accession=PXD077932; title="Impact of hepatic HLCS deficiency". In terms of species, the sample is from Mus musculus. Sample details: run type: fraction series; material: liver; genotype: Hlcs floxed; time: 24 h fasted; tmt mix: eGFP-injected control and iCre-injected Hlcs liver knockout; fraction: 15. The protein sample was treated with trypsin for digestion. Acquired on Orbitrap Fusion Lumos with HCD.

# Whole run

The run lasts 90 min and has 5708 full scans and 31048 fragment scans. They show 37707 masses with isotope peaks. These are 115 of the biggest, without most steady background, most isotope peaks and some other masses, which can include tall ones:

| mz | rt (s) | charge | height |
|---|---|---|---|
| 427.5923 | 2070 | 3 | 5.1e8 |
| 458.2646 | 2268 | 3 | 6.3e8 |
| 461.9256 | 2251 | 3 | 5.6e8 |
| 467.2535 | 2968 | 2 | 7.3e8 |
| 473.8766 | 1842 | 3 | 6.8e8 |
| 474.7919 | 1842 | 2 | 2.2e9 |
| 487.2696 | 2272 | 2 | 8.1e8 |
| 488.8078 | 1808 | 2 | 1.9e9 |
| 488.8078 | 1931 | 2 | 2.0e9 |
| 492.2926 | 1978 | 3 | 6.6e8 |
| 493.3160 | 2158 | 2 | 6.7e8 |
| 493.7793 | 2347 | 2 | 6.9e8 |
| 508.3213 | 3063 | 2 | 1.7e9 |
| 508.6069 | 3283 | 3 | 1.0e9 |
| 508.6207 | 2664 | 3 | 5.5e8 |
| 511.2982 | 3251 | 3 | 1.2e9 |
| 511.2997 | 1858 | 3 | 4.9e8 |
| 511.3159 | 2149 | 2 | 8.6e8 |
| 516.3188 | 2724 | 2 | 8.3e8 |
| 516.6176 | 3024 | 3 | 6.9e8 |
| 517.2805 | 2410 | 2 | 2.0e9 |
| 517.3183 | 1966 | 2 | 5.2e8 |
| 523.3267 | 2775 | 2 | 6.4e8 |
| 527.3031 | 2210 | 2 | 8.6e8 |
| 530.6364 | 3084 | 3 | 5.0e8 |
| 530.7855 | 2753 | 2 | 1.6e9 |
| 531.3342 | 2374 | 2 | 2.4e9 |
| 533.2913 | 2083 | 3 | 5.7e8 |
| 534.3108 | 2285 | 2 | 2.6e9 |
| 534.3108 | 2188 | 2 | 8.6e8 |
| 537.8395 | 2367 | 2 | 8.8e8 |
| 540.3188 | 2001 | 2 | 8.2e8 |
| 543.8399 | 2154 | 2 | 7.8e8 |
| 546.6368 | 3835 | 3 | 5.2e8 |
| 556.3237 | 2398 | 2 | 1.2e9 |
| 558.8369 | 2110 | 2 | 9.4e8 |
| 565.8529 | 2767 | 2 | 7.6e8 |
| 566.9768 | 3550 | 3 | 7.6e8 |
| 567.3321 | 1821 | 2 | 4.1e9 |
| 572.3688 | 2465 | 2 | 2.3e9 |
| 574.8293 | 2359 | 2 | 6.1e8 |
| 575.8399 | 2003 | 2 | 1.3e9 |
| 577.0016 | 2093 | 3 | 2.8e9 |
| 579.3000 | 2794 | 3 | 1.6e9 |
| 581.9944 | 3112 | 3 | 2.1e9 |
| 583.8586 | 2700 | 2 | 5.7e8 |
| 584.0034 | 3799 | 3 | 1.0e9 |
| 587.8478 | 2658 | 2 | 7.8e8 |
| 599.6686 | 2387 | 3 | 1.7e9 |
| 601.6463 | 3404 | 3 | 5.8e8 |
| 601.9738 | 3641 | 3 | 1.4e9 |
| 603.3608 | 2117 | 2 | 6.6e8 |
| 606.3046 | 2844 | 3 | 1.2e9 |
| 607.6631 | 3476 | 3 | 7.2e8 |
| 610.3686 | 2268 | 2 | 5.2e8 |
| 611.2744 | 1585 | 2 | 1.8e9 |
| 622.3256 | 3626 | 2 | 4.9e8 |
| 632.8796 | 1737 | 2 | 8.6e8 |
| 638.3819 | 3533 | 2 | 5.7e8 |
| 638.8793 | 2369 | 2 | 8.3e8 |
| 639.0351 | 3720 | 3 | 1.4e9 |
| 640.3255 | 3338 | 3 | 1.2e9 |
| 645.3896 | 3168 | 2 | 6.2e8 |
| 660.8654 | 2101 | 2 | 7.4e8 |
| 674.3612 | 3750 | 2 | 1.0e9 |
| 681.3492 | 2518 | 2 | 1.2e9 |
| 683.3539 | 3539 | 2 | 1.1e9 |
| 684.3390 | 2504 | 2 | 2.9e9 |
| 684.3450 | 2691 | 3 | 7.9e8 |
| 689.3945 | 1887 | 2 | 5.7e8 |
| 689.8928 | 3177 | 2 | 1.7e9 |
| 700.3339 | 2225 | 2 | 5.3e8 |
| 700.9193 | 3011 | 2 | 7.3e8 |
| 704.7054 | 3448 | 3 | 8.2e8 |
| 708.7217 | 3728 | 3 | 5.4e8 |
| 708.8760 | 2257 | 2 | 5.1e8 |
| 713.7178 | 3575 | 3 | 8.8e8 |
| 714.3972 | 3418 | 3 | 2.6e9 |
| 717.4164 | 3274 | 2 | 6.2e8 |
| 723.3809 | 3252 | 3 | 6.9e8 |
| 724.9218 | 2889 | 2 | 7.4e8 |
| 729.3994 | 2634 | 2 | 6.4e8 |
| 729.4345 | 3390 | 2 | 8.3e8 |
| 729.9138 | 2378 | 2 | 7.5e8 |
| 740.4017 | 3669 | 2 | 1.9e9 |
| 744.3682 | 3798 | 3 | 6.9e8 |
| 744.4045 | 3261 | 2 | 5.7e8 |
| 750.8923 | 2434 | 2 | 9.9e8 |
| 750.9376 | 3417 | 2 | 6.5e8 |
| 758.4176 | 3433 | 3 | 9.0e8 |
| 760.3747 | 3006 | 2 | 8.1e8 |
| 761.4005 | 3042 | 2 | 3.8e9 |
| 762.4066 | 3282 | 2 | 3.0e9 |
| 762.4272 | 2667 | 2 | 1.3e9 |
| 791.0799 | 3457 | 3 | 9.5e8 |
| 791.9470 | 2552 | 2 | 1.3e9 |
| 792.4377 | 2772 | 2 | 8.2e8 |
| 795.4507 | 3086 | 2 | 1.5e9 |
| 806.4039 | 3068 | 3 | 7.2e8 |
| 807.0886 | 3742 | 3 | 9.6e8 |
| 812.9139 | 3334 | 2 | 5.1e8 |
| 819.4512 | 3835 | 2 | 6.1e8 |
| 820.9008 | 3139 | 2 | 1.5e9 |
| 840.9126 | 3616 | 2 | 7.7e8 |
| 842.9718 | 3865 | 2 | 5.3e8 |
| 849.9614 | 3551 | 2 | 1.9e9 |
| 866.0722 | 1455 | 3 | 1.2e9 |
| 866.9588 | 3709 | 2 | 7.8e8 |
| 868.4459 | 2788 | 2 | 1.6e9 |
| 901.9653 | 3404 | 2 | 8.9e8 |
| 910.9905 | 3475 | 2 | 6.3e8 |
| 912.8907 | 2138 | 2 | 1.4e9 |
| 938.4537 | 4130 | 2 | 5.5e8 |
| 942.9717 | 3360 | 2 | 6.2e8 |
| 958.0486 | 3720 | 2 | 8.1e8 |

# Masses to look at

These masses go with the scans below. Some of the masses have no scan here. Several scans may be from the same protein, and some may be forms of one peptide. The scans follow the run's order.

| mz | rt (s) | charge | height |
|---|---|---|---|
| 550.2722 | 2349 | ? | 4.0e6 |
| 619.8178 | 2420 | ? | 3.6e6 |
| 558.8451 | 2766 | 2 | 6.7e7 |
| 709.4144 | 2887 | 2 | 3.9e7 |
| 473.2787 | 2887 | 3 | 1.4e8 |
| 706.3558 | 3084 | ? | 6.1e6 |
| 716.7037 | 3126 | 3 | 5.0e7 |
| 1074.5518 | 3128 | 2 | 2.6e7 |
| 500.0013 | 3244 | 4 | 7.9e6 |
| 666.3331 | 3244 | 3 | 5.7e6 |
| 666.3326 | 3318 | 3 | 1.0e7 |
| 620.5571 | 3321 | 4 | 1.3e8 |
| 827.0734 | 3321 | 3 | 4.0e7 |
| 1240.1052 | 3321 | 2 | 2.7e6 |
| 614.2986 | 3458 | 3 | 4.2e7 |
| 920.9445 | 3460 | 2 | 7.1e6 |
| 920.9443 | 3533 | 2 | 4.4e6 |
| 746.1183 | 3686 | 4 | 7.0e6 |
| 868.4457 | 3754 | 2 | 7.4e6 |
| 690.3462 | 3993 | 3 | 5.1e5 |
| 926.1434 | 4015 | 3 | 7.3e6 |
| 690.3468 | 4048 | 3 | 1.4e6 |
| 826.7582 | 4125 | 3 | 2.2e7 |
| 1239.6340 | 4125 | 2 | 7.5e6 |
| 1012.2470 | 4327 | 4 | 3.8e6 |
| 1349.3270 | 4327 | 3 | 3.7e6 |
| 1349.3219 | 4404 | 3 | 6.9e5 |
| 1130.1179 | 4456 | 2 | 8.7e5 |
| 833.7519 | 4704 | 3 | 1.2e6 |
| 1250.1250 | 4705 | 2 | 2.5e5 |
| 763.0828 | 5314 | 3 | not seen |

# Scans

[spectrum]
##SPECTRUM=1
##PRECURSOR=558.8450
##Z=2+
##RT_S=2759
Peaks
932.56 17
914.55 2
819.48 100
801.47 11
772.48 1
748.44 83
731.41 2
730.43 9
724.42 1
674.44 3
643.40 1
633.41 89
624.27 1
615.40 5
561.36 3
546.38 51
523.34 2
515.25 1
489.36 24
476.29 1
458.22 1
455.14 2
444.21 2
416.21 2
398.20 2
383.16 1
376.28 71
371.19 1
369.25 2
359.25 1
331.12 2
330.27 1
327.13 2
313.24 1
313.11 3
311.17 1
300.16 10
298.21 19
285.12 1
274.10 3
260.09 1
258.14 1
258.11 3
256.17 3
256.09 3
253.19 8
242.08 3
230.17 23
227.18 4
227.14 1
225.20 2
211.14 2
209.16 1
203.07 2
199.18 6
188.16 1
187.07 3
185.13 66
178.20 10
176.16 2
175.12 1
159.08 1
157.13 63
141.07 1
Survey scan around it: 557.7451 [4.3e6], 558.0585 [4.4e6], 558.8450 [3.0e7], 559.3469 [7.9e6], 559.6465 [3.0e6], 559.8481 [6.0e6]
Ranked matches:
1) ALIADSGLK(tmt) [very high, 99%]
Peak identities:
  376.28 y1
  489.36 y2
  546.38 y3
  633.41 y4
  748.44 y5
  819.48 y6
  932.56 y7
  185.13 b2
  298.21 b3
  369.25 b4
  359.25 y1-NH3
  615.40 y4-H2O
  730.43 y5-H2O
  731.41 y5-NH3
  801.47 y6-H2O
  914.55 y7-H2O
  157.13 a2
  159.08 int AD-CO
  187.07 int AD
  199.18 int LI-CO
  203.07 int DS
  227.18 int LI
  242.08 int DSG-H2O
  256.09 int ADS-H2O
  258.14 int SGL
  260.09 int DSG
  274.10 int ADS
  300.16 int IAD
  331.12 int ADSG
  230.17 cleaved tag

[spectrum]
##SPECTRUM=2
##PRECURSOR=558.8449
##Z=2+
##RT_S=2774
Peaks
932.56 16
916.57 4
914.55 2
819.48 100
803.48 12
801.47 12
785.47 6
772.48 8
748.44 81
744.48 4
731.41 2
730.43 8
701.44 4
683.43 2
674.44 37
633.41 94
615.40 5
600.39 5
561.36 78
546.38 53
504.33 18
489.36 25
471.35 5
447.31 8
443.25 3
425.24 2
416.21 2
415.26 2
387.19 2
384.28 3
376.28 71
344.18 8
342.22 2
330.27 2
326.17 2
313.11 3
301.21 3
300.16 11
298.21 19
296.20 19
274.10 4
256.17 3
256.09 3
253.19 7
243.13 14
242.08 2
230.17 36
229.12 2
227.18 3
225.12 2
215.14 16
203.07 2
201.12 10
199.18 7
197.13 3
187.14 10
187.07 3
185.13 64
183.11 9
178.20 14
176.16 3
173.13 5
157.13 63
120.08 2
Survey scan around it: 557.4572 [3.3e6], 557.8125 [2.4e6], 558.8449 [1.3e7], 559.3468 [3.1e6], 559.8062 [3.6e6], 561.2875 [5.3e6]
The same precursor as scan 1 and at about the same time. Shared peaks include that scan's b3, y1, y2, y3, y4, y5, y6 and y7.
Ranked matches:
1) ALIADSGLK(tmt) [very high, 99%]
Peak identities:
  376.28 y1
  489.36 y2
  546.38 y3
  633.41 y4
  748.44 y5
  819.48 y6
  932.56 y7
  185.13 b2
  298.21 b3
  471.35 y2-H2O
  615.40 y4-H2O
  730.43 y5-H2O
  731.41 y5-NH3
  801.47 y6-H2O
  914.55 y7-H2O
  157.13 a2
  187.07 int AD
  199.18 int LI-CO
  203.07 int DS
  227.18 int LI
  256.09 int ADS-H2O
  274.10 int ADS
  300.16 int IAD
  387.19 int IADS
  230.17 cleaved tag

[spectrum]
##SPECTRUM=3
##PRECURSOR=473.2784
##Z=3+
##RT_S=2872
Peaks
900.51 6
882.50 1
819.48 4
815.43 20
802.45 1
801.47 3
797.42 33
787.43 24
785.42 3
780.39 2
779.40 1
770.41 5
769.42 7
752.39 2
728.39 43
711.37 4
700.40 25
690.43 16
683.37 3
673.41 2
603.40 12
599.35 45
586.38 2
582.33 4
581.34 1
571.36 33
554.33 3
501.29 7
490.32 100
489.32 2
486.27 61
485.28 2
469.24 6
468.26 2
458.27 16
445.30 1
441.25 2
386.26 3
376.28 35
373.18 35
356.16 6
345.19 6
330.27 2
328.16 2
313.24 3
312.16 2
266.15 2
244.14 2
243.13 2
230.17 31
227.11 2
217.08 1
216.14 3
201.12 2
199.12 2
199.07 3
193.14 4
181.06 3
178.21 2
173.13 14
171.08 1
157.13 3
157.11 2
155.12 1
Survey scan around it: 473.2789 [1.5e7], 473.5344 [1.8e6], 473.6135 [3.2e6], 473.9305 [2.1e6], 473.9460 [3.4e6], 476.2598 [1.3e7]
Ranked matches:
1) RSELLESLNK(tmt) [very high, 99%]
Peak identities:
  376.28 y1
  490.32 y2
  603.40 y3
  690.43 y4
  819.48 y5
  244.14 b2
  373.18 b3
  486.27 b4
  599.35 b5
  728.39 b6
  815.43 b7
  586.38 y3-NH3
  673.41 y4-NH3
  801.47 y5-H2O
  802.45 y5-NH3
  458.27 y6-NH3²⁺
  227.11 b2-NH3
  356.16 b3-NH3
  468.26 b4-H2O
  469.24 b4-NH3
  581.34 b5-H2O
  582.33 b5-NH3
  711.37 b6-NH3
  797.42 b7-H2O
  216.14 a2
  345.19 a3
  571.36 a5
  700.40 a6
  787.43 a7
  173.13 int SL-CO
  199.07 int SE-H2O
  201.12 int SL
  217.08 int SE
  243.13 int EL
  230.17 cleaved tag

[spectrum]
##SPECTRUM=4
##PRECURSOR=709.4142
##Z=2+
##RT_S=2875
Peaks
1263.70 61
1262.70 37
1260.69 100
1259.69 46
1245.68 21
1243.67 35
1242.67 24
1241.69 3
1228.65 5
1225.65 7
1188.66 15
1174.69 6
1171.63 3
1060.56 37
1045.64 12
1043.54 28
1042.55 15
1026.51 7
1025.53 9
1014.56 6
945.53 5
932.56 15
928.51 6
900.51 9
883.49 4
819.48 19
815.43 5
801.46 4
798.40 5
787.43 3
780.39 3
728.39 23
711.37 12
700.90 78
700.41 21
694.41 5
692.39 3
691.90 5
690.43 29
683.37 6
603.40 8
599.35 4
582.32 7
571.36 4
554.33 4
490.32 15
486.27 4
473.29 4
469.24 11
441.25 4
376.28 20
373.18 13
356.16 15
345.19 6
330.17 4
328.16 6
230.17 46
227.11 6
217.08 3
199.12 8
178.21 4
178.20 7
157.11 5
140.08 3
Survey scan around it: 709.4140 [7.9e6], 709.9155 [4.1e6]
The same neutral mass as scan 3, in a different charge state and at about the same time. The peaks in common include that scan's b5, b6, b7, y1, y2, y3, y4 and y5.
Ranked matches:
1) RSELLESLNK(tmt) [very high, 99%]
Peak identities:
  376.28 y1
  490.32 y2
  603.40 y3
  690.43 y4
  819.48 y5
  932.56 y6
  1045.64 y7
  1174.69 y8
  373.18 b3
  486.27 b4
  599.35 b5
  728.39 b6
  815.43 b7
  928.51 b8
  1042.55 b9
  473.29 y2-NH3
  801.46 y5-H2O
  227.11 b2-NH3
  356.16 b3-NH3
  469.24 b4-NH3
  582.32 b5-NH3
  711.37 b6-NH3
  798.40 b7-NH3
  1025.53 b9-NH3
  345.19 a3
  571.36 a5
  787.43 a7
  900.51 a8
  1014.56 a9
  700.41 precursor-H2O²⁺
  700.90 precursor-NH3²⁺
  330.17 int SEL
  230.17 cleaved tag

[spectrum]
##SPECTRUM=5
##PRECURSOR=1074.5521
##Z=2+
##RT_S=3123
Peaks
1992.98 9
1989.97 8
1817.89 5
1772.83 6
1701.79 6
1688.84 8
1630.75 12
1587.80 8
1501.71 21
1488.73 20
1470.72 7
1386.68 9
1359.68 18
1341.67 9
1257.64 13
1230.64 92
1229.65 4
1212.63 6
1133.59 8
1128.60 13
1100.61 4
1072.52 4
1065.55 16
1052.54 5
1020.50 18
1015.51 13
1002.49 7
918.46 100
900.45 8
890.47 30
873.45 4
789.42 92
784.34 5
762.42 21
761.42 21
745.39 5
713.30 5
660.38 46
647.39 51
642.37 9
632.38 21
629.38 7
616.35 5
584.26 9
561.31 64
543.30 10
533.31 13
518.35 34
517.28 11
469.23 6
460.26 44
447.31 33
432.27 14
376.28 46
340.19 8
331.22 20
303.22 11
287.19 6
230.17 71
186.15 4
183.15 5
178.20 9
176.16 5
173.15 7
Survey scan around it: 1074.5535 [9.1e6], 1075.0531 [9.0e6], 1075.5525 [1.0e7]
Ranked matches:
1) (tmt)-TETVEEPLEEDEAAK(tmt) [very high, 99%]
Peak identities:
  376.28 y1
  447.31 y2
  518.35 y3
  647.39 y4
  762.42 y5
  1020.50 y7
  1133.59 y8
  1230.64 y9
  1359.68 y10
  1488.73 y11
  1587.80 y12
  1688.84 y13
  1817.89 y14
  331.22 b1
  460.26 b2
  561.31 b3
  660.38 b4
  789.42 b5
  918.46 b6
  1015.51 b7
  1128.60 b8
  1257.64 b9
  1386.68 b10
  1501.71 b11
  1630.75 b12
  1701.79 b13
  1772.83 b14
  629.38 y4-H2O
  745.39 y5-NH3
  873.45 y6-H2O
  1002.49 y7-H2O
  1212.63 y9-H2O
  1341.67 y10-H2O
  1470.72 y11-H2O
  543.30 b3-H2O
  642.37 b4-H2O
  900.45 b6-H2O
  303.22 a1
  432.27 a2
  533.31 a3
  632.38 a4
  761.42 a5
  890.47 a6
  1100.61 a8
  1229.65 a9
  1065.55 precursor-H2O²⁺
  340.19 int EPL
  469.23 int EEPL
  584.26 int PLEED
  713.30 int PLEEDE
  230.17 cleaved tag

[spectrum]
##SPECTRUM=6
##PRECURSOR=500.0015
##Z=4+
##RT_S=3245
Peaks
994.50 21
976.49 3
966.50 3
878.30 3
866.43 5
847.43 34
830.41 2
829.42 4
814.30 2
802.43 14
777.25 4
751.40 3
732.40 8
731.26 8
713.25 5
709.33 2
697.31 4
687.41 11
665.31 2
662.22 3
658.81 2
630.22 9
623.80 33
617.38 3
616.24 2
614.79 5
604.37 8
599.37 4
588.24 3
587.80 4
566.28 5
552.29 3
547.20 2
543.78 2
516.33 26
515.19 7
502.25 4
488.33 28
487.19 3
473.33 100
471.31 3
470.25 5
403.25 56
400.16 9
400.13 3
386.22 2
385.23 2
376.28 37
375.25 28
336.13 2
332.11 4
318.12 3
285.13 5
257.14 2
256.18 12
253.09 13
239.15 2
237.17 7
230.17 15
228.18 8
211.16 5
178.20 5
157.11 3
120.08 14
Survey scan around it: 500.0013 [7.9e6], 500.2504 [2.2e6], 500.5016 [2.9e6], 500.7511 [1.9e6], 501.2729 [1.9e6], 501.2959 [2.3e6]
Ranked matches:
1) RVFITDDFHDM(ox)MPK(tmt) [very high, 99%]
Peak identities:
  376.28 y1
  473.33 y2
  237.17 y2²⁺
  604.37 y3
  751.40 y4
  866.43 y5
  502.25 y6²⁺
  256.18 b2
  403.25 b3
  516.33 b4
  617.38 b5
  732.40 b6
  847.43 b7
  994.50 b8
  566.28 b9²⁺
  623.80 b10²⁺
  697.31 b11²⁺
  687.41 y4-CH4SO
  802.43 y5-CH4SO
  470.25 y6-CH4SO²⁺
  239.15 b2-NH3
  120.08 b2-NH3²⁺
  385.23 b3-H2O
  386.22 b3-NH3
  599.37 b5-H2O
  829.42 b7-H2O
  830.41 b7-NH3
  976.49 b8-H2O
  614.79 b10-H2O²⁺
  228.18 a2
  375.25 a3
  488.33 a4
  966.50 a8
  253.09 int HD
  257.14 int FH-CO
  285.13 int FH
  332.11 int TDD
  400.13 int HDM(ox)
  400.16 int DFH
  515.19 int DDFH
  547.20 int FHDM(ox)
  230.17 cleaved tag

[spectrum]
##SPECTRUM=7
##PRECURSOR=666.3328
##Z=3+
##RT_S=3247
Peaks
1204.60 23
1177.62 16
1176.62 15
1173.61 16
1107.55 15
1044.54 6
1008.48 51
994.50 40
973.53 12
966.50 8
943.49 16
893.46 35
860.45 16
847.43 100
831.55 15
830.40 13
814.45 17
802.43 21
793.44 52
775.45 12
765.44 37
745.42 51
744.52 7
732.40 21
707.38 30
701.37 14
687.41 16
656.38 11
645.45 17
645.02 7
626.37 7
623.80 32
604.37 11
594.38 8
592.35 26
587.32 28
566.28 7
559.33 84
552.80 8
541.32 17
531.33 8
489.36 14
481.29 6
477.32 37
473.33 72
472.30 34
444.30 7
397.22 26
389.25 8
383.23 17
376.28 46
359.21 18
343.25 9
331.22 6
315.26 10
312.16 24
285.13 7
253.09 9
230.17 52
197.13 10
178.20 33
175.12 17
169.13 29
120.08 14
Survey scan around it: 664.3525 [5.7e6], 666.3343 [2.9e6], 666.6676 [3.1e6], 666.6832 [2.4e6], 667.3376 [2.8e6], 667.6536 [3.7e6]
The same neutral mass as scan 6, at another charge and at about the same time. Shared peaks include scan 6's b6, b7, b8, b9²⁺, b10²⁺, y1, y2 and y3.
Ranked matches:
1) RVFITDDFHDM(ox)MPK(tmt) [very high, 98%]
Peak identities:
  376.28 y1
  473.33 y2
  604.37 y3
  732.40 b6
  847.43 b7
  994.50 b8
  566.28 b9²⁺
  623.80 b10²⁺
  687.41 y4-CH4SO
  802.43 y5-CH4SO
  120.08 b2-NH3²⁺
  830.40 b7-NH3
  966.50 a8
  230.17 cleaved tag

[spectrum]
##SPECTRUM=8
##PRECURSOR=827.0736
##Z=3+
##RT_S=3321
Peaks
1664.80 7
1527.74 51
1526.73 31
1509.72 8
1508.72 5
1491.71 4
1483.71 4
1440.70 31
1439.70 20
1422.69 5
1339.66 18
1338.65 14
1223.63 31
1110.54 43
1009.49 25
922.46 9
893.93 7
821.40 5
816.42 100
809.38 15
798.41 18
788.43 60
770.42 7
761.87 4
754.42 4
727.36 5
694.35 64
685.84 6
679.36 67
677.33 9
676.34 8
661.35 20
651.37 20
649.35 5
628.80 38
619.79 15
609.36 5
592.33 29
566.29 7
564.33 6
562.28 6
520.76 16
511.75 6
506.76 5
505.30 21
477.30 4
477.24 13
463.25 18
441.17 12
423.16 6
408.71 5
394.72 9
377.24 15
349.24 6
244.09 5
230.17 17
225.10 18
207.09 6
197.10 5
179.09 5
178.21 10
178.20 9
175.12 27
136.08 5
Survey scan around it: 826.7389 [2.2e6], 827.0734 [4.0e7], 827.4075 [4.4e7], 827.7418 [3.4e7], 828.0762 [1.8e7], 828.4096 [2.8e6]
Ranked matches:
1) (tmt)-FQSSHHSTDITSLDQYVER [very high, 99%]
Peak identities:
  175.12 y1
  566.29 y4
  694.35 y5
  809.38 y6
  922.46 y7
  1009.49 y8
  1110.54 y9
  1223.63 y10
  1338.65 y11
  1439.70 y12
  1526.73 y13
  377.24 b1
  505.30 b2
  592.33 b3
  679.36 b4
  816.42 b5
  408.71 b5²⁺
  477.24 b6²⁺
  520.76 b7²⁺
  628.80 b9²⁺
  676.34 y5-H2O
  677.33 y5-NH3
  1508.72 y13-H2O
  661.35 b4-H2O
  798.41 b5-H2O
  511.75 b7-H2O²⁺
  562.28 b8-H2O²⁺
  619.79 b9-H2O²⁺
  349.24 a1
  477.30 a2
  564.33 a3
  651.37 a4
  788.43 a5
  821.40 precursor-NH3³⁺
  197.10 int SH-CO
  207.09 int SH-H2O
  225.10 int SH
  244.09 int DQ
  441.17 int HSTD
  136.08 Imm-Y
  230.17 cleaved tag
  1339.66 y11 isotope
  1440.70 y12 isotope
  1509.72 y13-H2O isotope
  1527.74 y13 isotope

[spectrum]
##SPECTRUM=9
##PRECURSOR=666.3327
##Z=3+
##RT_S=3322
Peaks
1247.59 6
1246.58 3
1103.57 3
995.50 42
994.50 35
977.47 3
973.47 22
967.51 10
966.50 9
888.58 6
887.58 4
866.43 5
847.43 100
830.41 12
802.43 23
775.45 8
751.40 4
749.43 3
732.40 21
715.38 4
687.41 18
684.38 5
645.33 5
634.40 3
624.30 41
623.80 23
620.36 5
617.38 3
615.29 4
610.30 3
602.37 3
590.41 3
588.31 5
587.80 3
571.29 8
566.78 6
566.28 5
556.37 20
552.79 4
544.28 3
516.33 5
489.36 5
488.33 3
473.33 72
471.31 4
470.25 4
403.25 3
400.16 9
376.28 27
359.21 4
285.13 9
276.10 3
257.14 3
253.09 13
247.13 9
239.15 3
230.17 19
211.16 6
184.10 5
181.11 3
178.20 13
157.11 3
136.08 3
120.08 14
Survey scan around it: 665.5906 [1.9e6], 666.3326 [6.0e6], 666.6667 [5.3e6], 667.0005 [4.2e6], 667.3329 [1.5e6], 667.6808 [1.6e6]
Same precursor as scan 7. A modification may sit on another residue here, which would move the fragments between the two sites. Recurring here: that scan's b6, b7, b8, b9²⁺, b10²⁺, y1 and y2.
Ranked matches:
1) RVFITDDFHDMM(ox)PK(tmt) [high, 95%]
Peak identities:
  376.28 y1
  473.33 y2
  620.36 y3
  751.40 y4
  866.43 y5
  403.25 b3
  516.33 b4
  617.38 b5
  732.40 b6
  847.43 b7
  994.50 b8
  566.28 b9²⁺
  1246.58 b10
  623.80 b10²⁺
  556.37 y3-CH4SO
  687.41 y4-CH4SO
  802.43 y5-CH4SO
  1247.59 y8-H2O
  239.15 b2-NH3
  120.08 b2-NH3²⁺
  715.38 b6-NH3
  830.41 b7-NH3
  977.47 b8-NH3
  488.33 a4
  966.50 a8
  253.09 int HD
  257.14 int FH-CO
  285.13 int FH
  400.16 int DFH
  230.17 cleaved tag
  566.78 b9²⁺ isotope
  967.51 a8 isotope
  995.50 b8 isotope

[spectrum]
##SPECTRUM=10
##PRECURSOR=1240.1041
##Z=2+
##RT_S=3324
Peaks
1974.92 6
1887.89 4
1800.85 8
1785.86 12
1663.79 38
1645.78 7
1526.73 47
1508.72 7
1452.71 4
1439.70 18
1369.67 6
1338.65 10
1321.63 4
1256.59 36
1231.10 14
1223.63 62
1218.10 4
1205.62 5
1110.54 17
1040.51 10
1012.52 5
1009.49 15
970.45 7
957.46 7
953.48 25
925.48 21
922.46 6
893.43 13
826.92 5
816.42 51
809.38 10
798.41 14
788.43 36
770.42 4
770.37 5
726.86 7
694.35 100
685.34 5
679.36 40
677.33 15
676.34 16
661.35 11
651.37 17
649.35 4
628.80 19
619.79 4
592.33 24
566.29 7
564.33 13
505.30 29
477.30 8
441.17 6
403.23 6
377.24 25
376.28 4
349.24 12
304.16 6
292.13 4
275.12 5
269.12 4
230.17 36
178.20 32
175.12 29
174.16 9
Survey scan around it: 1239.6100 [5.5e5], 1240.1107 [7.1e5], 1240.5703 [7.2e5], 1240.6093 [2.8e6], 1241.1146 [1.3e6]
The same neutral mass as scan 8, in a different charge state and at about the same time. Shared peaks include scan 8's y6, y7, y8, y9, y10, y11, y12 and y13.
Ranked matches:
1) (tmt)-FQSSHHSTDITSLDQYVER [very high, 99%]
Peak identities:
  175.12 y1
  304.16 y2
  403.23 y3
  566.29 y4
  694.35 y5
  809.38 y6
  922.46 y7
  1009.49 y8
  1110.54 y9
  1223.63 y10
  1338.65 y11
  1439.70 y12
  1526.73 y13
  1663.79 y14
  1800.85 y15
  1887.89 y16
  1974.92 y17
  377.24 b1
  505.30 b2
  592.33 b3
  679.36 b4
  816.42 b5
  953.48 b6
  1040.51 b7
  1256.59 b9
  628.80 b9²⁺
  1369.67 b10
  685.34 b10²⁺
  1785.86 b14
  893.43 b14²⁺
  957.46 b15²⁺
  676.34 y5-H2O
  677.33 y5-NH3
  1205.62 y10-H2O
  1321.63 y11-NH3
  1508.72 y13-H2O
  1645.78 y14-H2O
  661.35 b4-H2O
  798.41 b5-H2O
  619.79 b9-H2O²⁺
  1452.71 b11-H2O
  726.86 b11-H2O²⁺
  770.37 b12-H2O²⁺
  826.92 b13-H2O²⁺
  349.24 a1
  477.30 a2
  564.33 a3
  651.37 a4
  788.43 a5
  925.48 a6
  1012.52 a7
  1231.10 precursor-H2O²⁺
  275.12 int HH
  292.13 int QY
  441.17 int HSTD
  230.17 cleaved tag

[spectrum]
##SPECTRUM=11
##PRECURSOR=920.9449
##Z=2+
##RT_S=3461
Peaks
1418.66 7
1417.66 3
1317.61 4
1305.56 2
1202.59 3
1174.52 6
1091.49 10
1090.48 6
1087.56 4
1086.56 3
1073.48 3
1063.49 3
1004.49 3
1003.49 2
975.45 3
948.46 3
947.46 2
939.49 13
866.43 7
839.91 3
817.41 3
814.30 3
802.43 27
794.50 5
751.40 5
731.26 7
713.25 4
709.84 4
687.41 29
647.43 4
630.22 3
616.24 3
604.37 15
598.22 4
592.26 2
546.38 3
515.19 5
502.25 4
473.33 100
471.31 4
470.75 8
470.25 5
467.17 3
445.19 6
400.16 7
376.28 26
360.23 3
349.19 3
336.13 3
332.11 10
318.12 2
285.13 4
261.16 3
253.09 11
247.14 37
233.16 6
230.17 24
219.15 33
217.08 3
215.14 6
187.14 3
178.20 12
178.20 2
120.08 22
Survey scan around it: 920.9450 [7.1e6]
Against scan 9, the neutral mass is about 156.10 Da lighter. The peaks in common include scan 9's y1, y2, y4 and y5. Moved by the same mass: scan 9's b3 to 247.14 (b2 here), b4 to 360.23 (b3 here), b10 to 1090.48 (b9 here).
Ranked matches:
1) VFITDDFHDM(ox)MPK(tmt) [very high, 98%]
Peak identities:
  376.28 y1
  473.33 y2
  604.37 y3
  751.40 y4
  866.43 y5
  1003.49 y6
  502.25 y6²⁺
  247.14 b2
  360.23 b3
  975.45 b8
  1090.48 b9
  687.41 y4-CH4SO
  802.43 y5-CH4SO
  939.49 y6-CH4SO
  470.25 y6-CH4SO²⁺
  1086.56 y7-CH4SO
  1417.66 y10-CH4SO
  219.15 a2
  947.46 a8
  187.14 int IT-CO
  215.14 int IT
  217.08 int TD
  233.16 int FI-CO
  253.09 int HD
  261.16 int FI
  285.13 int FH
  332.11 int TDD
  400.16 int DFH
  445.19 int ITDD
  515.19 int DDFH
  120.08 Imm-F
  230.17 cleaved tag
  948.46 a8 isotope
  1004.49 y6 isotope
  1087.56 y7-CH4SO isotope

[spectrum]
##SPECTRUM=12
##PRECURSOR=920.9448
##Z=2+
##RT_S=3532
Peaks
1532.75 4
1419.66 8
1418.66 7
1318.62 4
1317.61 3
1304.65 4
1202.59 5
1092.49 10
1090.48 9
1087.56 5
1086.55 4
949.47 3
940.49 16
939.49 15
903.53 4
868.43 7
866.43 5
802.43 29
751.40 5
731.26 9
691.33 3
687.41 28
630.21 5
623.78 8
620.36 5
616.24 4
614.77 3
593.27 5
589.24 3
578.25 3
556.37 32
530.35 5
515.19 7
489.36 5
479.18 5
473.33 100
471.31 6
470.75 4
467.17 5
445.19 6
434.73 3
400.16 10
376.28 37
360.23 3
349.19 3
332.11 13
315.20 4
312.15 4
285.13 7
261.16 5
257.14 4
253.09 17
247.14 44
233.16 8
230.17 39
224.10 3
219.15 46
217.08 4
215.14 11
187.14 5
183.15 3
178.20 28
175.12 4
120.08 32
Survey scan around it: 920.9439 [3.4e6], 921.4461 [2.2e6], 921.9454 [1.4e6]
The same precursor as scan 11. A modification may sit on another residue here, which would move the fragments between the two sites. Shared peaks include that scan's b2, b3, b9, y1, y2, y4 and y5.
Ranked matches:
1) VFITDDFHDMM(ox)PK(tmt) [high, 95%]
2) VFITDDFHDM(ox)MPK(tmt) [very low, 5%]
Peak identities under the best match:
  376.28 y1
  473.33 y2
  620.36 y3
  751.40 y4
  866.43 y5
  247.14 b2
  360.23 b3
  691.33 b6
  1090.48 b9
  556.37 y3-CH4SO
  687.41 y4-CH4SO
  802.43 y5-CH4SO
  939.49 y6-CH4SO
  1086.55 y7-CH4SO
  219.15 a2
  332.11 int TDD
  400.16 int DFH
  445.19 int ITDD
  479.18 int TDDF
  515.19 int DDFH
  120.08 Imm-F
  230.17 cleaved tag
  940.49 y6-CH4SO isotope
  1087.56 y7-CH4SO isotope

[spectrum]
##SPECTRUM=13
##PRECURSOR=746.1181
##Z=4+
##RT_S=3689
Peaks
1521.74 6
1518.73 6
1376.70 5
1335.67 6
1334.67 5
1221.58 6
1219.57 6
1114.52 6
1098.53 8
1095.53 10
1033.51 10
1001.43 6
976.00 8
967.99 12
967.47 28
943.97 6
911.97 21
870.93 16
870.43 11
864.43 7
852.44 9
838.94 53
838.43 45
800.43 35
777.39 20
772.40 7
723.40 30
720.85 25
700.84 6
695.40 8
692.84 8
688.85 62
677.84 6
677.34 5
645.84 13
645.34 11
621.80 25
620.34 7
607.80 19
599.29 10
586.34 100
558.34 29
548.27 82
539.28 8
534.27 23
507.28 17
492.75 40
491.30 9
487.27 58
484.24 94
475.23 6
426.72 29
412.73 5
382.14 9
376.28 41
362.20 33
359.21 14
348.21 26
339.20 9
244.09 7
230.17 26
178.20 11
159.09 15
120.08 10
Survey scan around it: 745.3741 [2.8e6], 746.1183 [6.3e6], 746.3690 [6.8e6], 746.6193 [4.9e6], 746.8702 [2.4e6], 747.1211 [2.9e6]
Ranked matches:
1) (tmt)-EQVHEDQFWLSFEGRPM(ox)EDK(tmt) [very high, 99%]
Peak identities:
  376.28 y1
  491.30 y2
  620.34 y3
  864.43 y5
  539.28 y7²⁺
  677.34 y9²⁺
  720.85 y10²⁺
  777.39 y11²⁺
  870.43 y12²⁺
  943.97 y13²⁺
  359.21 b1
  487.27 b2
  586.34 b3
  723.40 b4
  362.20 b4²⁺
  852.44 b5
  426.72 b5²⁺
  967.47 b6
  484.24 b6²⁺
  1095.53 b7
  548.27 b7²⁺
  621.80 b8²⁺
  800.43 y5-CH4SO
  507.28 y7-CH4SO²⁺
  645.34 y9-CH4SO²⁺
  1376.70 y10-CH4SO
  688.85 y10-CH4SO²⁺
  838.43 y12-CH4SO²⁺
  911.97 y13-CH4SO²⁺
  475.23 b6-H2O²⁺
  558.34 a3
  695.40 a4
  244.09 int DQ
  382.14 int HED
  534.27 int FWLS
  120.08 Imm-F
  159.09 Imm-W
  230.17 cleaved tag
  645.84 y9-CH4SO²⁺ isotope
  677.84 y9²⁺ isotope
  838.94 y12-CH4SO²⁺ isotope
  870.93 y12²⁺ isotope

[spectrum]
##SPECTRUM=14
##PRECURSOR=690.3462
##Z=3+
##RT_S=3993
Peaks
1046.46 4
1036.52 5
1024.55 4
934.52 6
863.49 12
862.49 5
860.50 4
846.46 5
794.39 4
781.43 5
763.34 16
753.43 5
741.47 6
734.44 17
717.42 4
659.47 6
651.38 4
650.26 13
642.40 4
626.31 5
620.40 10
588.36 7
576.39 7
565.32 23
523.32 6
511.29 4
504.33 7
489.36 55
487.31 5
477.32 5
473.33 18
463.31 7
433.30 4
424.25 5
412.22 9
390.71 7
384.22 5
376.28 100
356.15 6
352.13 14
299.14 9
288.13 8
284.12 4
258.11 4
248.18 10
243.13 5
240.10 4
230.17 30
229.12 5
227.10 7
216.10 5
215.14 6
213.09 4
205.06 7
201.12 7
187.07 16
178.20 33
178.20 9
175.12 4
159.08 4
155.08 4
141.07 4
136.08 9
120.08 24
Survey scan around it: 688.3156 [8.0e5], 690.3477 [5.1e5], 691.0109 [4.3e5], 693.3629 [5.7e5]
Ranked matches:
1) M(ox)GFPSNIVDSAAENMIK(tmt) [very high, 99%]
Peak identities:
  376.28 y1
  489.36 y2
  620.40 y3
  734.44 y4
  863.49 y5
  934.52 y6
  205.06 b2
  352.13 b3
  650.26 b6
  763.34 b7
  717.42 y4-NH3
  846.46 y5-NH3
  141.07 b2-CH4SO
  288.13 b3-CH4SO
  1046.46 b10-H2O
  159.08 int SA
  299.14 int PSN
  412.22 int PSNI
  511.29 int PSNIV
  626.31 int PSNIVD
  120.08 Imm-F
  230.17 cleaved tag

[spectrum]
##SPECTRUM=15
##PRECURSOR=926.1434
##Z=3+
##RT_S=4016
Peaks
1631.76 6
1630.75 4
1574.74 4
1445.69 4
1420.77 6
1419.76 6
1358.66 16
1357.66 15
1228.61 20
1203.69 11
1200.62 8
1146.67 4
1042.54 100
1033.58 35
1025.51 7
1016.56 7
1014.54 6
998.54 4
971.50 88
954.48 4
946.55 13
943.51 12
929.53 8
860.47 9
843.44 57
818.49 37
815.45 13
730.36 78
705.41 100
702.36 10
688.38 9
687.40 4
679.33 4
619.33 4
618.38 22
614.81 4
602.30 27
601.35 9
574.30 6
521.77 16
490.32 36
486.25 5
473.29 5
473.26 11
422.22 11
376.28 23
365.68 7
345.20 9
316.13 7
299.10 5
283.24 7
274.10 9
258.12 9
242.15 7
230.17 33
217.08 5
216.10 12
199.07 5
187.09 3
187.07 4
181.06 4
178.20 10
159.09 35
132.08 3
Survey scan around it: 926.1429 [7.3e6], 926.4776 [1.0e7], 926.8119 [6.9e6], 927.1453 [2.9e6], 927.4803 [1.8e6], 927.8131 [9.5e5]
Ranked matches:
1) (tmt)-DQEQLQAWESEGLSQISQNK(tmt) [very high, 99%]
Peak identities:
  376.28 y1
  490.32 y2
  618.38 y3
  705.41 y4
  818.49 y5
  946.55 y6
  1033.58 y7
  1146.67 y8
  1203.69 y9
  1419.76 y11
  345.20 b1
  473.26 b2
  602.30 b3
  730.36 b4
  843.44 b5
  971.50 b6
  1042.54 b7
  1228.61 b8
  1357.66 b9
  1630.75 b12
  473.29 y2-NH3
  601.35 y3-NH3
  687.40 y4-H2O
  688.38 y4-NH3
  929.53 y6-NH3
  1016.56 y7-NH3
  954.48 b6-NH3
  1025.51 b7-NH3
  574.30 a3
  702.36 a4
  815.45 a5
  943.51 a6
  1014.54 a7
  1200.62 a8
  187.07 int EG
  199.07 int ES-H2O
  216.10 int SQ
  217.08 int ES
  242.15 int QL
  258.12 int AW
  274.10 int SEG
  316.13 int WE
  159.09 Imm-W
  230.17 cleaved tag
  1358.66 b9 isotope
  1420.77 y11 isotope
  1631.76 b12 isotope

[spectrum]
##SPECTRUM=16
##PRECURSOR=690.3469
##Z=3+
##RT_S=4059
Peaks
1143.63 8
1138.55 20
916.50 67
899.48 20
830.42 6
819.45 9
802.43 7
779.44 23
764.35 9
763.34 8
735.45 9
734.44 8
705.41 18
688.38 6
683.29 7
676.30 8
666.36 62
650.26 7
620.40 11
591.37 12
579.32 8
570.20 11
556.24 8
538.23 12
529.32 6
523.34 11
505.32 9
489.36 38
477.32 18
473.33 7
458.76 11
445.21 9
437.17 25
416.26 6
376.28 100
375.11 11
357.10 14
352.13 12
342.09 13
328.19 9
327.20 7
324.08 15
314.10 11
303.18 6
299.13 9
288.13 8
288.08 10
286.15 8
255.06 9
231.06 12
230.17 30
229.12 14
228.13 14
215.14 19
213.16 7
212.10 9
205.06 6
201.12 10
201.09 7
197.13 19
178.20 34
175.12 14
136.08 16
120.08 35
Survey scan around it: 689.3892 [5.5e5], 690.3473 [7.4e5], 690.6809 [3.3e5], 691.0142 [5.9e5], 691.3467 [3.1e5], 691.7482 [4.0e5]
The same precursor as scan 14. The peaks in common include scan 14's b2, b3, b6, b7, y1, y2, y3 and y4.
Ranked matches:
1) M(ox)GFPSNIVDSAAENMIK(tmt) [very high, 99%]
Peak identities:
  376.28 y1
  489.36 y2
  620.40 y3
  734.44 y4
  205.06 b2
  352.13 b3
  650.26 b6
  763.34 b7
  916.50 y6-H2O
  458.76 y6-H2O²⁺
  288.13 b3-CH4SO
  299.13 int PSN
  327.20 int NIV
  328.19 int IVD
  120.08 Imm-F
  230.17 cleaved tag

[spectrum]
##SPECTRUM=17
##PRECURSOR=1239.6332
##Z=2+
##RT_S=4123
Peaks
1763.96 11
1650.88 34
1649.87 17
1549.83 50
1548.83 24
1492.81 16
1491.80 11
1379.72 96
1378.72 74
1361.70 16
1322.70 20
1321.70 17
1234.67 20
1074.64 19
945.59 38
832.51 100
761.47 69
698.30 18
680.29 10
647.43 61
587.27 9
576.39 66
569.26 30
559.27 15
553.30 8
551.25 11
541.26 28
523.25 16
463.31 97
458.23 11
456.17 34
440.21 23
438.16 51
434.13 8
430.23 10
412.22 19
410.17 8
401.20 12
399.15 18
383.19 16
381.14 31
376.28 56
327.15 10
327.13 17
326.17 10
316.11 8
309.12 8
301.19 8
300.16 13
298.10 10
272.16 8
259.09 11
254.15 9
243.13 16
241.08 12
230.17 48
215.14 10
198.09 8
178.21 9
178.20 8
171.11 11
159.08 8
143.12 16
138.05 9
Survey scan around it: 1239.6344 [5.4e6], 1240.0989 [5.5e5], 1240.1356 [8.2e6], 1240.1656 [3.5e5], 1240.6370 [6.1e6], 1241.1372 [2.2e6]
Ranked matches:
1) EEGTGIELTGIGSC(cam)EIANALSK(tmt) [very high, 99%]
Peak identities:
  376.28 y1
  463.31 y2
  576.39 y3
  647.43 y4
  761.47 y5
  832.51 y6
  945.59 y7
  1074.64 y8
  1234.67 y9
  1321.70 y10
  1378.72 y11
  1491.80 y12
  1548.83 y13
  1649.87 y14
  259.09 b2
  316.11 b3
  587.27 b6
  1361.70 y11-NH3
  241.08 b2-H2O
  298.10 b3-H2O
  399.15 b4-H2O
  456.17 b5-H2O
  569.26 b6-H2O
  698.30 b7-H2O
  559.27 a6
  143.12 int GI-CO
  159.08 int GT
  171.11 int GI
  215.14 int LT
  243.13 int IE
  254.15 int TGI-H2O
  272.16 int TGI
  300.16 int GIE
  401.20 int TGIE
  434.13 int GSC(cam)E
  230.17 cleaved tag
  1322.70 y10 isotope
  1379.72 y11 isotope
  1492.81 y12 isotope

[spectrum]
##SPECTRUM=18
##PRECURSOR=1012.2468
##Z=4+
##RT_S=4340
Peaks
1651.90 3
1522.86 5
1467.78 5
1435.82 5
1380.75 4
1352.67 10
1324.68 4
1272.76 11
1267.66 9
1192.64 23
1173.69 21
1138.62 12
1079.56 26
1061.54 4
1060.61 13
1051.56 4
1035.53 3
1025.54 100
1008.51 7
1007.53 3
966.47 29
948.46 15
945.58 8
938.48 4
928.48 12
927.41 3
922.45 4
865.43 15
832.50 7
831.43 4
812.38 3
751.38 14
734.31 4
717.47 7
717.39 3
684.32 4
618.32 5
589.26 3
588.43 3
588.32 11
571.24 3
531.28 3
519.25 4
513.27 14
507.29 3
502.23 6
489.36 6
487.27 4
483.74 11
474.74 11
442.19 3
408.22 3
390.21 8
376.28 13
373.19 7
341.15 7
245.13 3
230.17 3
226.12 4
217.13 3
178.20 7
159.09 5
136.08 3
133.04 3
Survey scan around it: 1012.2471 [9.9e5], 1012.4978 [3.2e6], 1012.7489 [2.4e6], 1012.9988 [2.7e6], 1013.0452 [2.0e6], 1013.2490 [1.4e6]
Ranked matches:
1) (tmt)-EQTYNTLLC(cam)PQDTELQDNWSLELPPNVVEGSAR [very high, 99%]
Peak identities:
  390.21 y4
  519.25 y5
  618.32 y6
  717.39 y7
  831.43 y8
  928.48 y9
  1025.54 y10
  513.27 y10²⁺
  1138.62 y11
  1267.66 y12
  1380.75 y13
  1467.78 y14
  487.27 b2
  588.32 b3
  751.38 b4
  865.43 b5
  966.47 b6
  1079.56 b7
  1192.64 b8
  1352.67 b9
  373.19 y4-NH3
  502.23 y5-NH3
  1007.53 y10-H2O
  1008.51 y10-NH3
  948.46 b6-H2O
  1061.54 b7-H2O
  938.48 a6
  1051.56 a7
  1324.68 a9
  226.12 int PQ
  341.15 int PQD
  408.22 int PPNV
  442.19 int PQDT
  507.29 int PPNVV
  571.24 int PQDTE
  684.32 int PQDTEL
  133.04 Imm-C(cam)
  136.08 Imm-Y
  159.09 Imm-W
  230.17 cleaved tag

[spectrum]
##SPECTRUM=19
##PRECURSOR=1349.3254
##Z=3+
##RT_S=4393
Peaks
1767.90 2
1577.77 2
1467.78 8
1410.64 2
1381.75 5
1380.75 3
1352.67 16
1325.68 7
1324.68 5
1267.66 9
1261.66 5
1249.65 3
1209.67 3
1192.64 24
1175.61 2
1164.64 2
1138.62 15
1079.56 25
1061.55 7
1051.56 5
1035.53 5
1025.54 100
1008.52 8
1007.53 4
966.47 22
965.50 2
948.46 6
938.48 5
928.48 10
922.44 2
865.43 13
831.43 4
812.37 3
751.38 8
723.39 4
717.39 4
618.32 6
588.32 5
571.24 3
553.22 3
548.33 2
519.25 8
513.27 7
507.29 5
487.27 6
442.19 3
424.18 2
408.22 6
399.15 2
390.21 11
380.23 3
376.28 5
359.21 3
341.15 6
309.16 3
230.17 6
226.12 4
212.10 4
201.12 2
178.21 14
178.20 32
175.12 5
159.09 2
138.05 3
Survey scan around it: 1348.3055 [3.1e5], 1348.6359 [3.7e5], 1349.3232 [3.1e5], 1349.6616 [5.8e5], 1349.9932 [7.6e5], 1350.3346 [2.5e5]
The same neutral mass as scan 18, at another charge. The peaks in common include that scan's y8, y9, y10, y10²⁺, y11, y12, y13 and y14.
Ranked matches:
1) (tmt)-EQTYNTLLC(cam)PQDTELQDNWSLELPPNVVEGSAR [very high, 99%]
Peak identities:
  175.12 y1
  390.21 y4
  519.25 y5
  618.32 y6
  717.39 y7
  831.43 y8
  928.48 y9
  1025.54 y10
  513.27 y10²⁺
  1138.62 y11
  1267.66 y12
  1380.75 y13
  1467.78 y14
  1767.90 y16
  359.21 b1
  487.27 b2
  588.32 b3
  751.38 b4
  865.43 b5
  966.47 b6
  1079.56 b7
  1192.64 b8
  1352.67 b9
  1007.53 y10-H2O
  1008.52 y10-NH3
  1249.65 y12-H2O
  948.46 b6-H2O
  1061.55 b7-H2O
  1175.61 b8-NH3
  723.39 a4
  938.48 a6
  1051.56 a7
  1164.64 a8
  1324.68 a9
  201.12 int SL
  212.10 int PN
  226.12 int PQ
  309.16 int PPN
  341.15 int PQD
  408.22 int PPNV
  442.19 int PQDT
  507.29 int PPNVV
  571.24 int PQDTE
  159.09 Imm-W
  230.17 cleaved tag
  1325.68 a9 isotope
  1381.75 y13 isotope

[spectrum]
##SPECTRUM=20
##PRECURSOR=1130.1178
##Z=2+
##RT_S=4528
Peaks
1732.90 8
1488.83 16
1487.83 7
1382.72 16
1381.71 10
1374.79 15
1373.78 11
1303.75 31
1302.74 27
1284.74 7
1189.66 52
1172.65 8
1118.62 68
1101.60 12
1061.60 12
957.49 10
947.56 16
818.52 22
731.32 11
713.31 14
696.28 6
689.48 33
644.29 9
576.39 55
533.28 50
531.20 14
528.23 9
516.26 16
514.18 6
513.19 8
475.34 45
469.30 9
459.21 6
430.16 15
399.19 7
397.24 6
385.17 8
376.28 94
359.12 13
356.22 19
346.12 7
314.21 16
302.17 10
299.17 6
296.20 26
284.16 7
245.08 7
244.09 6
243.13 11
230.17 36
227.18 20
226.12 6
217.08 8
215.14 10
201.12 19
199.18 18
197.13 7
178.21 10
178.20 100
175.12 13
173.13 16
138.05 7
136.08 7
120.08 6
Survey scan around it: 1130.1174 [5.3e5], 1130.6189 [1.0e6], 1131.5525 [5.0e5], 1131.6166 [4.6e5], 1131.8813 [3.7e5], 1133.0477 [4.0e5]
Ranked matches:
1) LISLTDENALAGNEELTVK(tmt) [very high, 99%]
Peak identities:
  376.28 y1
  475.34 y2
  576.39 y3
  689.48 y4
  818.52 y5
  947.56 y6
  1061.60 y7
  1118.62 y8
  1189.66 y9
  1302.74 y10
  1373.78 y11
  1487.83 y12
  227.18 b2
  314.21 b3
  957.49 b9
  1101.60 y8-NH3
  1284.74 y10-H2O
  296.20 b3-H2O
  199.18 a2
  173.13 int IS-CO
  197.13 int LT-H2O
  201.12 int IS
  215.14 int LT
  217.08 int TD
  243.13 int EL
  244.09 int EN
  245.08 int DE
  284.16 int SLT-H2O
  299.17 int NAL
  302.17 int SLT
  346.12 int TDE
  359.12 int DEN
  430.16 int DENA
  459.21 int LTDE
  230.17 cleaved tag
  1303.75 y10 isotope
  1374.79 y11 isotope

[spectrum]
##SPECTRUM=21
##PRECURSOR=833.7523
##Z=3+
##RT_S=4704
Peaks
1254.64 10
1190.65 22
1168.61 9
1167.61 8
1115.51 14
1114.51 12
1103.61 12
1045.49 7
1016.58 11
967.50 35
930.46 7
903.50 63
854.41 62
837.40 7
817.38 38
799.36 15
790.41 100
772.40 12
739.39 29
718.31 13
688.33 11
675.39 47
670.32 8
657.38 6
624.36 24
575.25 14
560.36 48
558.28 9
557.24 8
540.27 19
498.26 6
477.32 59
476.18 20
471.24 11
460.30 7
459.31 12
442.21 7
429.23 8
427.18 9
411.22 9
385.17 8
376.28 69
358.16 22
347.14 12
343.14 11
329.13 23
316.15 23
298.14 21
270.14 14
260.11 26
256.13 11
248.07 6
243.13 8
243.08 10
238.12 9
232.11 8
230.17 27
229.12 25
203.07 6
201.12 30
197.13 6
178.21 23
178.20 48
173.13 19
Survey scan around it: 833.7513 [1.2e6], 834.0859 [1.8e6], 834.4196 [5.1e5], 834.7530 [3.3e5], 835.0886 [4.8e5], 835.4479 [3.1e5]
Ranked matches:
1) VC(cam)SIDLEIDSLSSLLDDM(ox)TK(tmt) [very high, 99%]
Peak identities:
  376.28 y1
  477.32 y2
  624.36 y3
  739.39 y4
  854.41 y5
  967.50 y6
  1167.61 y8
  1254.64 y9
  260.11 b2
  347.14 b3
  575.25 b5
  688.33 b6
  817.38 b7
  930.46 b8
  1045.49 b9
  459.31 y2-H2O
  460.30 y2-NH3
  560.36 y3-CH4SO
  675.39 y4-CH4SO
  790.41 y5-CH4SO
  903.50 y6-CH4SO
  1016.58 y7-CH4SO
  1103.61 y8-CH4SO
  1190.65 y9-CH4SO
  329.13 b3-H2O
  442.21 b4-H2O
  557.24 b5-H2O
  670.32 b6-H2O
  799.36 b7-H2O
  1114.51 b10-H2O
  232.11 a2
  173.13 int SI-CO
  201.12 int SI
  203.07 int DS
  229.12 int ID
  243.13 int LE
  248.07 int C(cam)S
  298.14 int SID-H2O
  316.15 int SID
  358.16 int DLE
  429.23 int SIDL
  471.24 int IDLE
  476.18 int C(cam)SID
  230.17 cleaved tag
  1115.51 b10-H2O isotope
  1168.61 y8 isotope

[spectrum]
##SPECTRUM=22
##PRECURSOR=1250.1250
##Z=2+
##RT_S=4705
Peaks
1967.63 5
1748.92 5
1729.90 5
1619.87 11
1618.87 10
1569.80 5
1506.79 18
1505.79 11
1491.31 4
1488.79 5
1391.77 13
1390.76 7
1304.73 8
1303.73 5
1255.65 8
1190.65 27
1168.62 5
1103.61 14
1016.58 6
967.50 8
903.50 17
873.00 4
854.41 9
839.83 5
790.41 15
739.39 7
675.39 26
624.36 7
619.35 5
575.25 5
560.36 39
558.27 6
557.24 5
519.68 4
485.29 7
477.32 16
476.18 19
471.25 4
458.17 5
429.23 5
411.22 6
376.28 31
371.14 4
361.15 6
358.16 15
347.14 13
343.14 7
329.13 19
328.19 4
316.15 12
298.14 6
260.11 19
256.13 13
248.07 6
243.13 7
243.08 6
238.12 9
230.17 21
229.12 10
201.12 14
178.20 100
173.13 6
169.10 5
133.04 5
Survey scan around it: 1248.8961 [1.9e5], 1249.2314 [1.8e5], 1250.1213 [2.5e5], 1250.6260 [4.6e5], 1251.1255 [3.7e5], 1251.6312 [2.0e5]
Same neutral mass as scan 21, at another charge and at about the same time. Shared peaks include scan 21's b3, b5, y1, y2, y3, y4, y5 and y6.
Ranked matches:
1) VC(cam)SIDLEIDSLSSLLDDM(ox)TK(tmt) [very high, 99%]
Peak identities:
  376.28 y1
  477.32 y2
  624.36 y3
  739.39 y4
  854.41 y5
  967.50 y6
  1569.80 y12
  260.11 b2
  347.14 b3
  575.25 b5
  560.36 y3-CH4SO
  675.39 y4-CH4SO
  790.41 y5-CH4SO
  903.50 y6-CH4SO
  1016.58 y7-CH4SO
  1103.61 y8-CH4SO
  1190.65 y9-CH4SO
  1303.73 y10-CH4SO
  1390.76 y11-CH4SO
  1505.79 y12-CH4SO
  1618.87 y13-CH4SO
  329.13 b3-H2O
  557.24 b5-H2O
  133.04 Imm-C(cam)
  230.17 cleaved tag
  1506.79 y12-CH4SO isotope
  1619.87 y13-CH4SO isotope

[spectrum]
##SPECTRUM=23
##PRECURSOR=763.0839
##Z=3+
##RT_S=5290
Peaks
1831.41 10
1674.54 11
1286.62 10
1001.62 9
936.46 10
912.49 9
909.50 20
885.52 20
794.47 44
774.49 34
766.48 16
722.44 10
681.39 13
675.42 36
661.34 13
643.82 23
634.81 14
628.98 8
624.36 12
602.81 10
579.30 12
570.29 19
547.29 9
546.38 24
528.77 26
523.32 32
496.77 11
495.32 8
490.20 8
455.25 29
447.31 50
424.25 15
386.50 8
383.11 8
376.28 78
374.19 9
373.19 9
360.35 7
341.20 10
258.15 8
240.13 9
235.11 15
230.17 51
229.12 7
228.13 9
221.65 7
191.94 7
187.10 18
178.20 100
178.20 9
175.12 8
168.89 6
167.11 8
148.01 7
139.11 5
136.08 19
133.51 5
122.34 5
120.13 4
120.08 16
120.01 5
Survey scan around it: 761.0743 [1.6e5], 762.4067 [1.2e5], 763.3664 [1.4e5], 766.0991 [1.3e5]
Ranked matches:
1) (tmt)-GHVTGIDM(ox)TEVQVEVAK(tmt) [very high, 99%]
Peak identities:
  376.28 y1
  447.31 y2
  546.38 y3
  675.42 y4
  774.49 y5
  1001.62 y7
  424.25 b2
  523.32 b3
  624.36 b4
  681.39 b5
  341.20 b5²⁺
  794.47 b6
  909.50 b7
  455.25 b7²⁺
  528.77 b8²⁺
  579.30 b9²⁺
  1286.62 b10
  643.82 b10²⁺
  885.52 y6-NH3
  570.29 b9-H2O²⁺
  634.81 b10-H2O²⁺
  495.32 a3
  766.48 a6
  228.13 int VQ
  229.12 int ID
  240.13 int VTG-H2O
  258.15 int VTG
  230.17 cleaved tag

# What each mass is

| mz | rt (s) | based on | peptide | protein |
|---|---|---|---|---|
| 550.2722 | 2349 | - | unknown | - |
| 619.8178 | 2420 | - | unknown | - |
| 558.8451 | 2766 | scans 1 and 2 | ALIADSGLK(tmt) | Sucla2 |
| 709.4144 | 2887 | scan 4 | RSELLESLNK(tmt) | Pzp |
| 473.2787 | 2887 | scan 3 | RSELLESLNK(tmt) | Pzp |
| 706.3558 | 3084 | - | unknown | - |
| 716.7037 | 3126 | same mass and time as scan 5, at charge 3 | (tmt)-TETVEEPLEEDEAAK(tmt) | Hsp90b1 |
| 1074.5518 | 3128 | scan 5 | (tmt)-TETVEEPLEEDEAAK(tmt) | Hsp90b1 |
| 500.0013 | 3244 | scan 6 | RVFITDDFHDM(ox)MPK(tmt) | Hsp90b1 |
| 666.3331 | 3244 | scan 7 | RVFITDDFHDM(ox)MPK(tmt) | Hsp90b1 |
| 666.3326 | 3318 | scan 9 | RVFITDDFHDMM(ox)PK(tmt) | Hsp90b1 |
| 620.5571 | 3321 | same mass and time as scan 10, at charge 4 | (tmt)-FQSSHHSTDITSLDQYVER | Hsp90b1 |
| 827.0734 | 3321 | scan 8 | (tmt)-FQSSHHSTDITSLDQYVER | Hsp90b1 |
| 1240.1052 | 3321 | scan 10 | (tmt)-FQSSHHSTDITSLDQYVER | Hsp90b1 |
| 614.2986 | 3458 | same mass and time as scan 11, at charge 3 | VFITDDFHDM(ox)MPK(tmt) | Hsp90b1 |
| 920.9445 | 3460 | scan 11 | VFITDDFHDM(ox)MPK(tmt) | Hsp90b1 |
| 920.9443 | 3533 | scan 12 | VFITDDFHDMM(ox)PK(tmt) (site uncertain) | Hsp90b1 |
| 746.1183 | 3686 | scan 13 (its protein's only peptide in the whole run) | (tmt)-EQVHEDQFWLSFEGRPM(ox)EDK(tmt) | Isg15 (rests on one peptide) |
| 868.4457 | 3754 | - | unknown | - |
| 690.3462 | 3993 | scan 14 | M(ox)GFPSNIVDSAAENMIK(tmt) | Sucla2 |
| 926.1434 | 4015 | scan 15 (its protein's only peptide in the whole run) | (tmt)-DQEQLQAWESEGLSQISQNK(tmt) | Uap1 (rests on one peptide) |
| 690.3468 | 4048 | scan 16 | M(ox)GFPSNIVDSAAENMIK(tmt) | Sucla2 |
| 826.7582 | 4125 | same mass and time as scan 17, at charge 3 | EEGTGIELTGIGSC(cam)EIANALSK(tmt) | Pzp |
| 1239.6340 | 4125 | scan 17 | EEGTGIELTGIGSC(cam)EIANALSK(tmt) | Pzp |
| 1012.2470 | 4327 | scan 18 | (tmt)-EQTYNTLLC(cam)PQDTELQDNWSLELPPNVVEGSAR | Pzp |
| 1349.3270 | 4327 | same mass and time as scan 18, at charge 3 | (tmt)-EQTYNTLLC(cam)PQDTELQDNWSLELPPNVVEGSAR | Pzp |
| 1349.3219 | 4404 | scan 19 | (tmt)-EQTYNTLLC(cam)PQDTELQDNWSLELPPNVVEGSAR | Pzp |
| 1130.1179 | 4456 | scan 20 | LISLTDENALAGNEELTVK(tmt) | Hsp90b1 |
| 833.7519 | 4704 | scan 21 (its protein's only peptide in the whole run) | VC(cam)SIDLEIDSLSSLLDDM(ox)TK(tmt) | Zyx (rests on one peptide) |
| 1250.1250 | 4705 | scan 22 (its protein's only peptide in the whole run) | VC(cam)SIDLEIDSLSSLLDDM(ox)TK(tmt) | Zyx (rests on one peptide) |
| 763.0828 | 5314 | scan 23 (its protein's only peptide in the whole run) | (tmt)-GHVTGIDM(ox)TEVQVEVAK(tmt) | As3mt (rests on one peptide) |

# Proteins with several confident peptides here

- Scans 1, 2, 14 and 16: 2 peptides of Succinate--CoA ligase [ADP-forming] subunit beta, mitochondrial (Sucla2, Q9Z2I9). These scans cover residues 226-242 and 418-426 of its 463 residues.
- Scans 3, 4, 17, 18 and 19: 3 peptides of Pregnancy zone protein (Pzp, Q61838). These scans cover residues 327-348, 925-957 and 1175-1184 of its 1495 residues.
- Scans 5, 6, 7, 8, 9, 10, 11, 12 and 20: 5 peptides of Endoplasmin (Hsp90b1, P08113). These scans cover residues 117-135, 286-300, 415-428 and 512-530 of its 802 residues.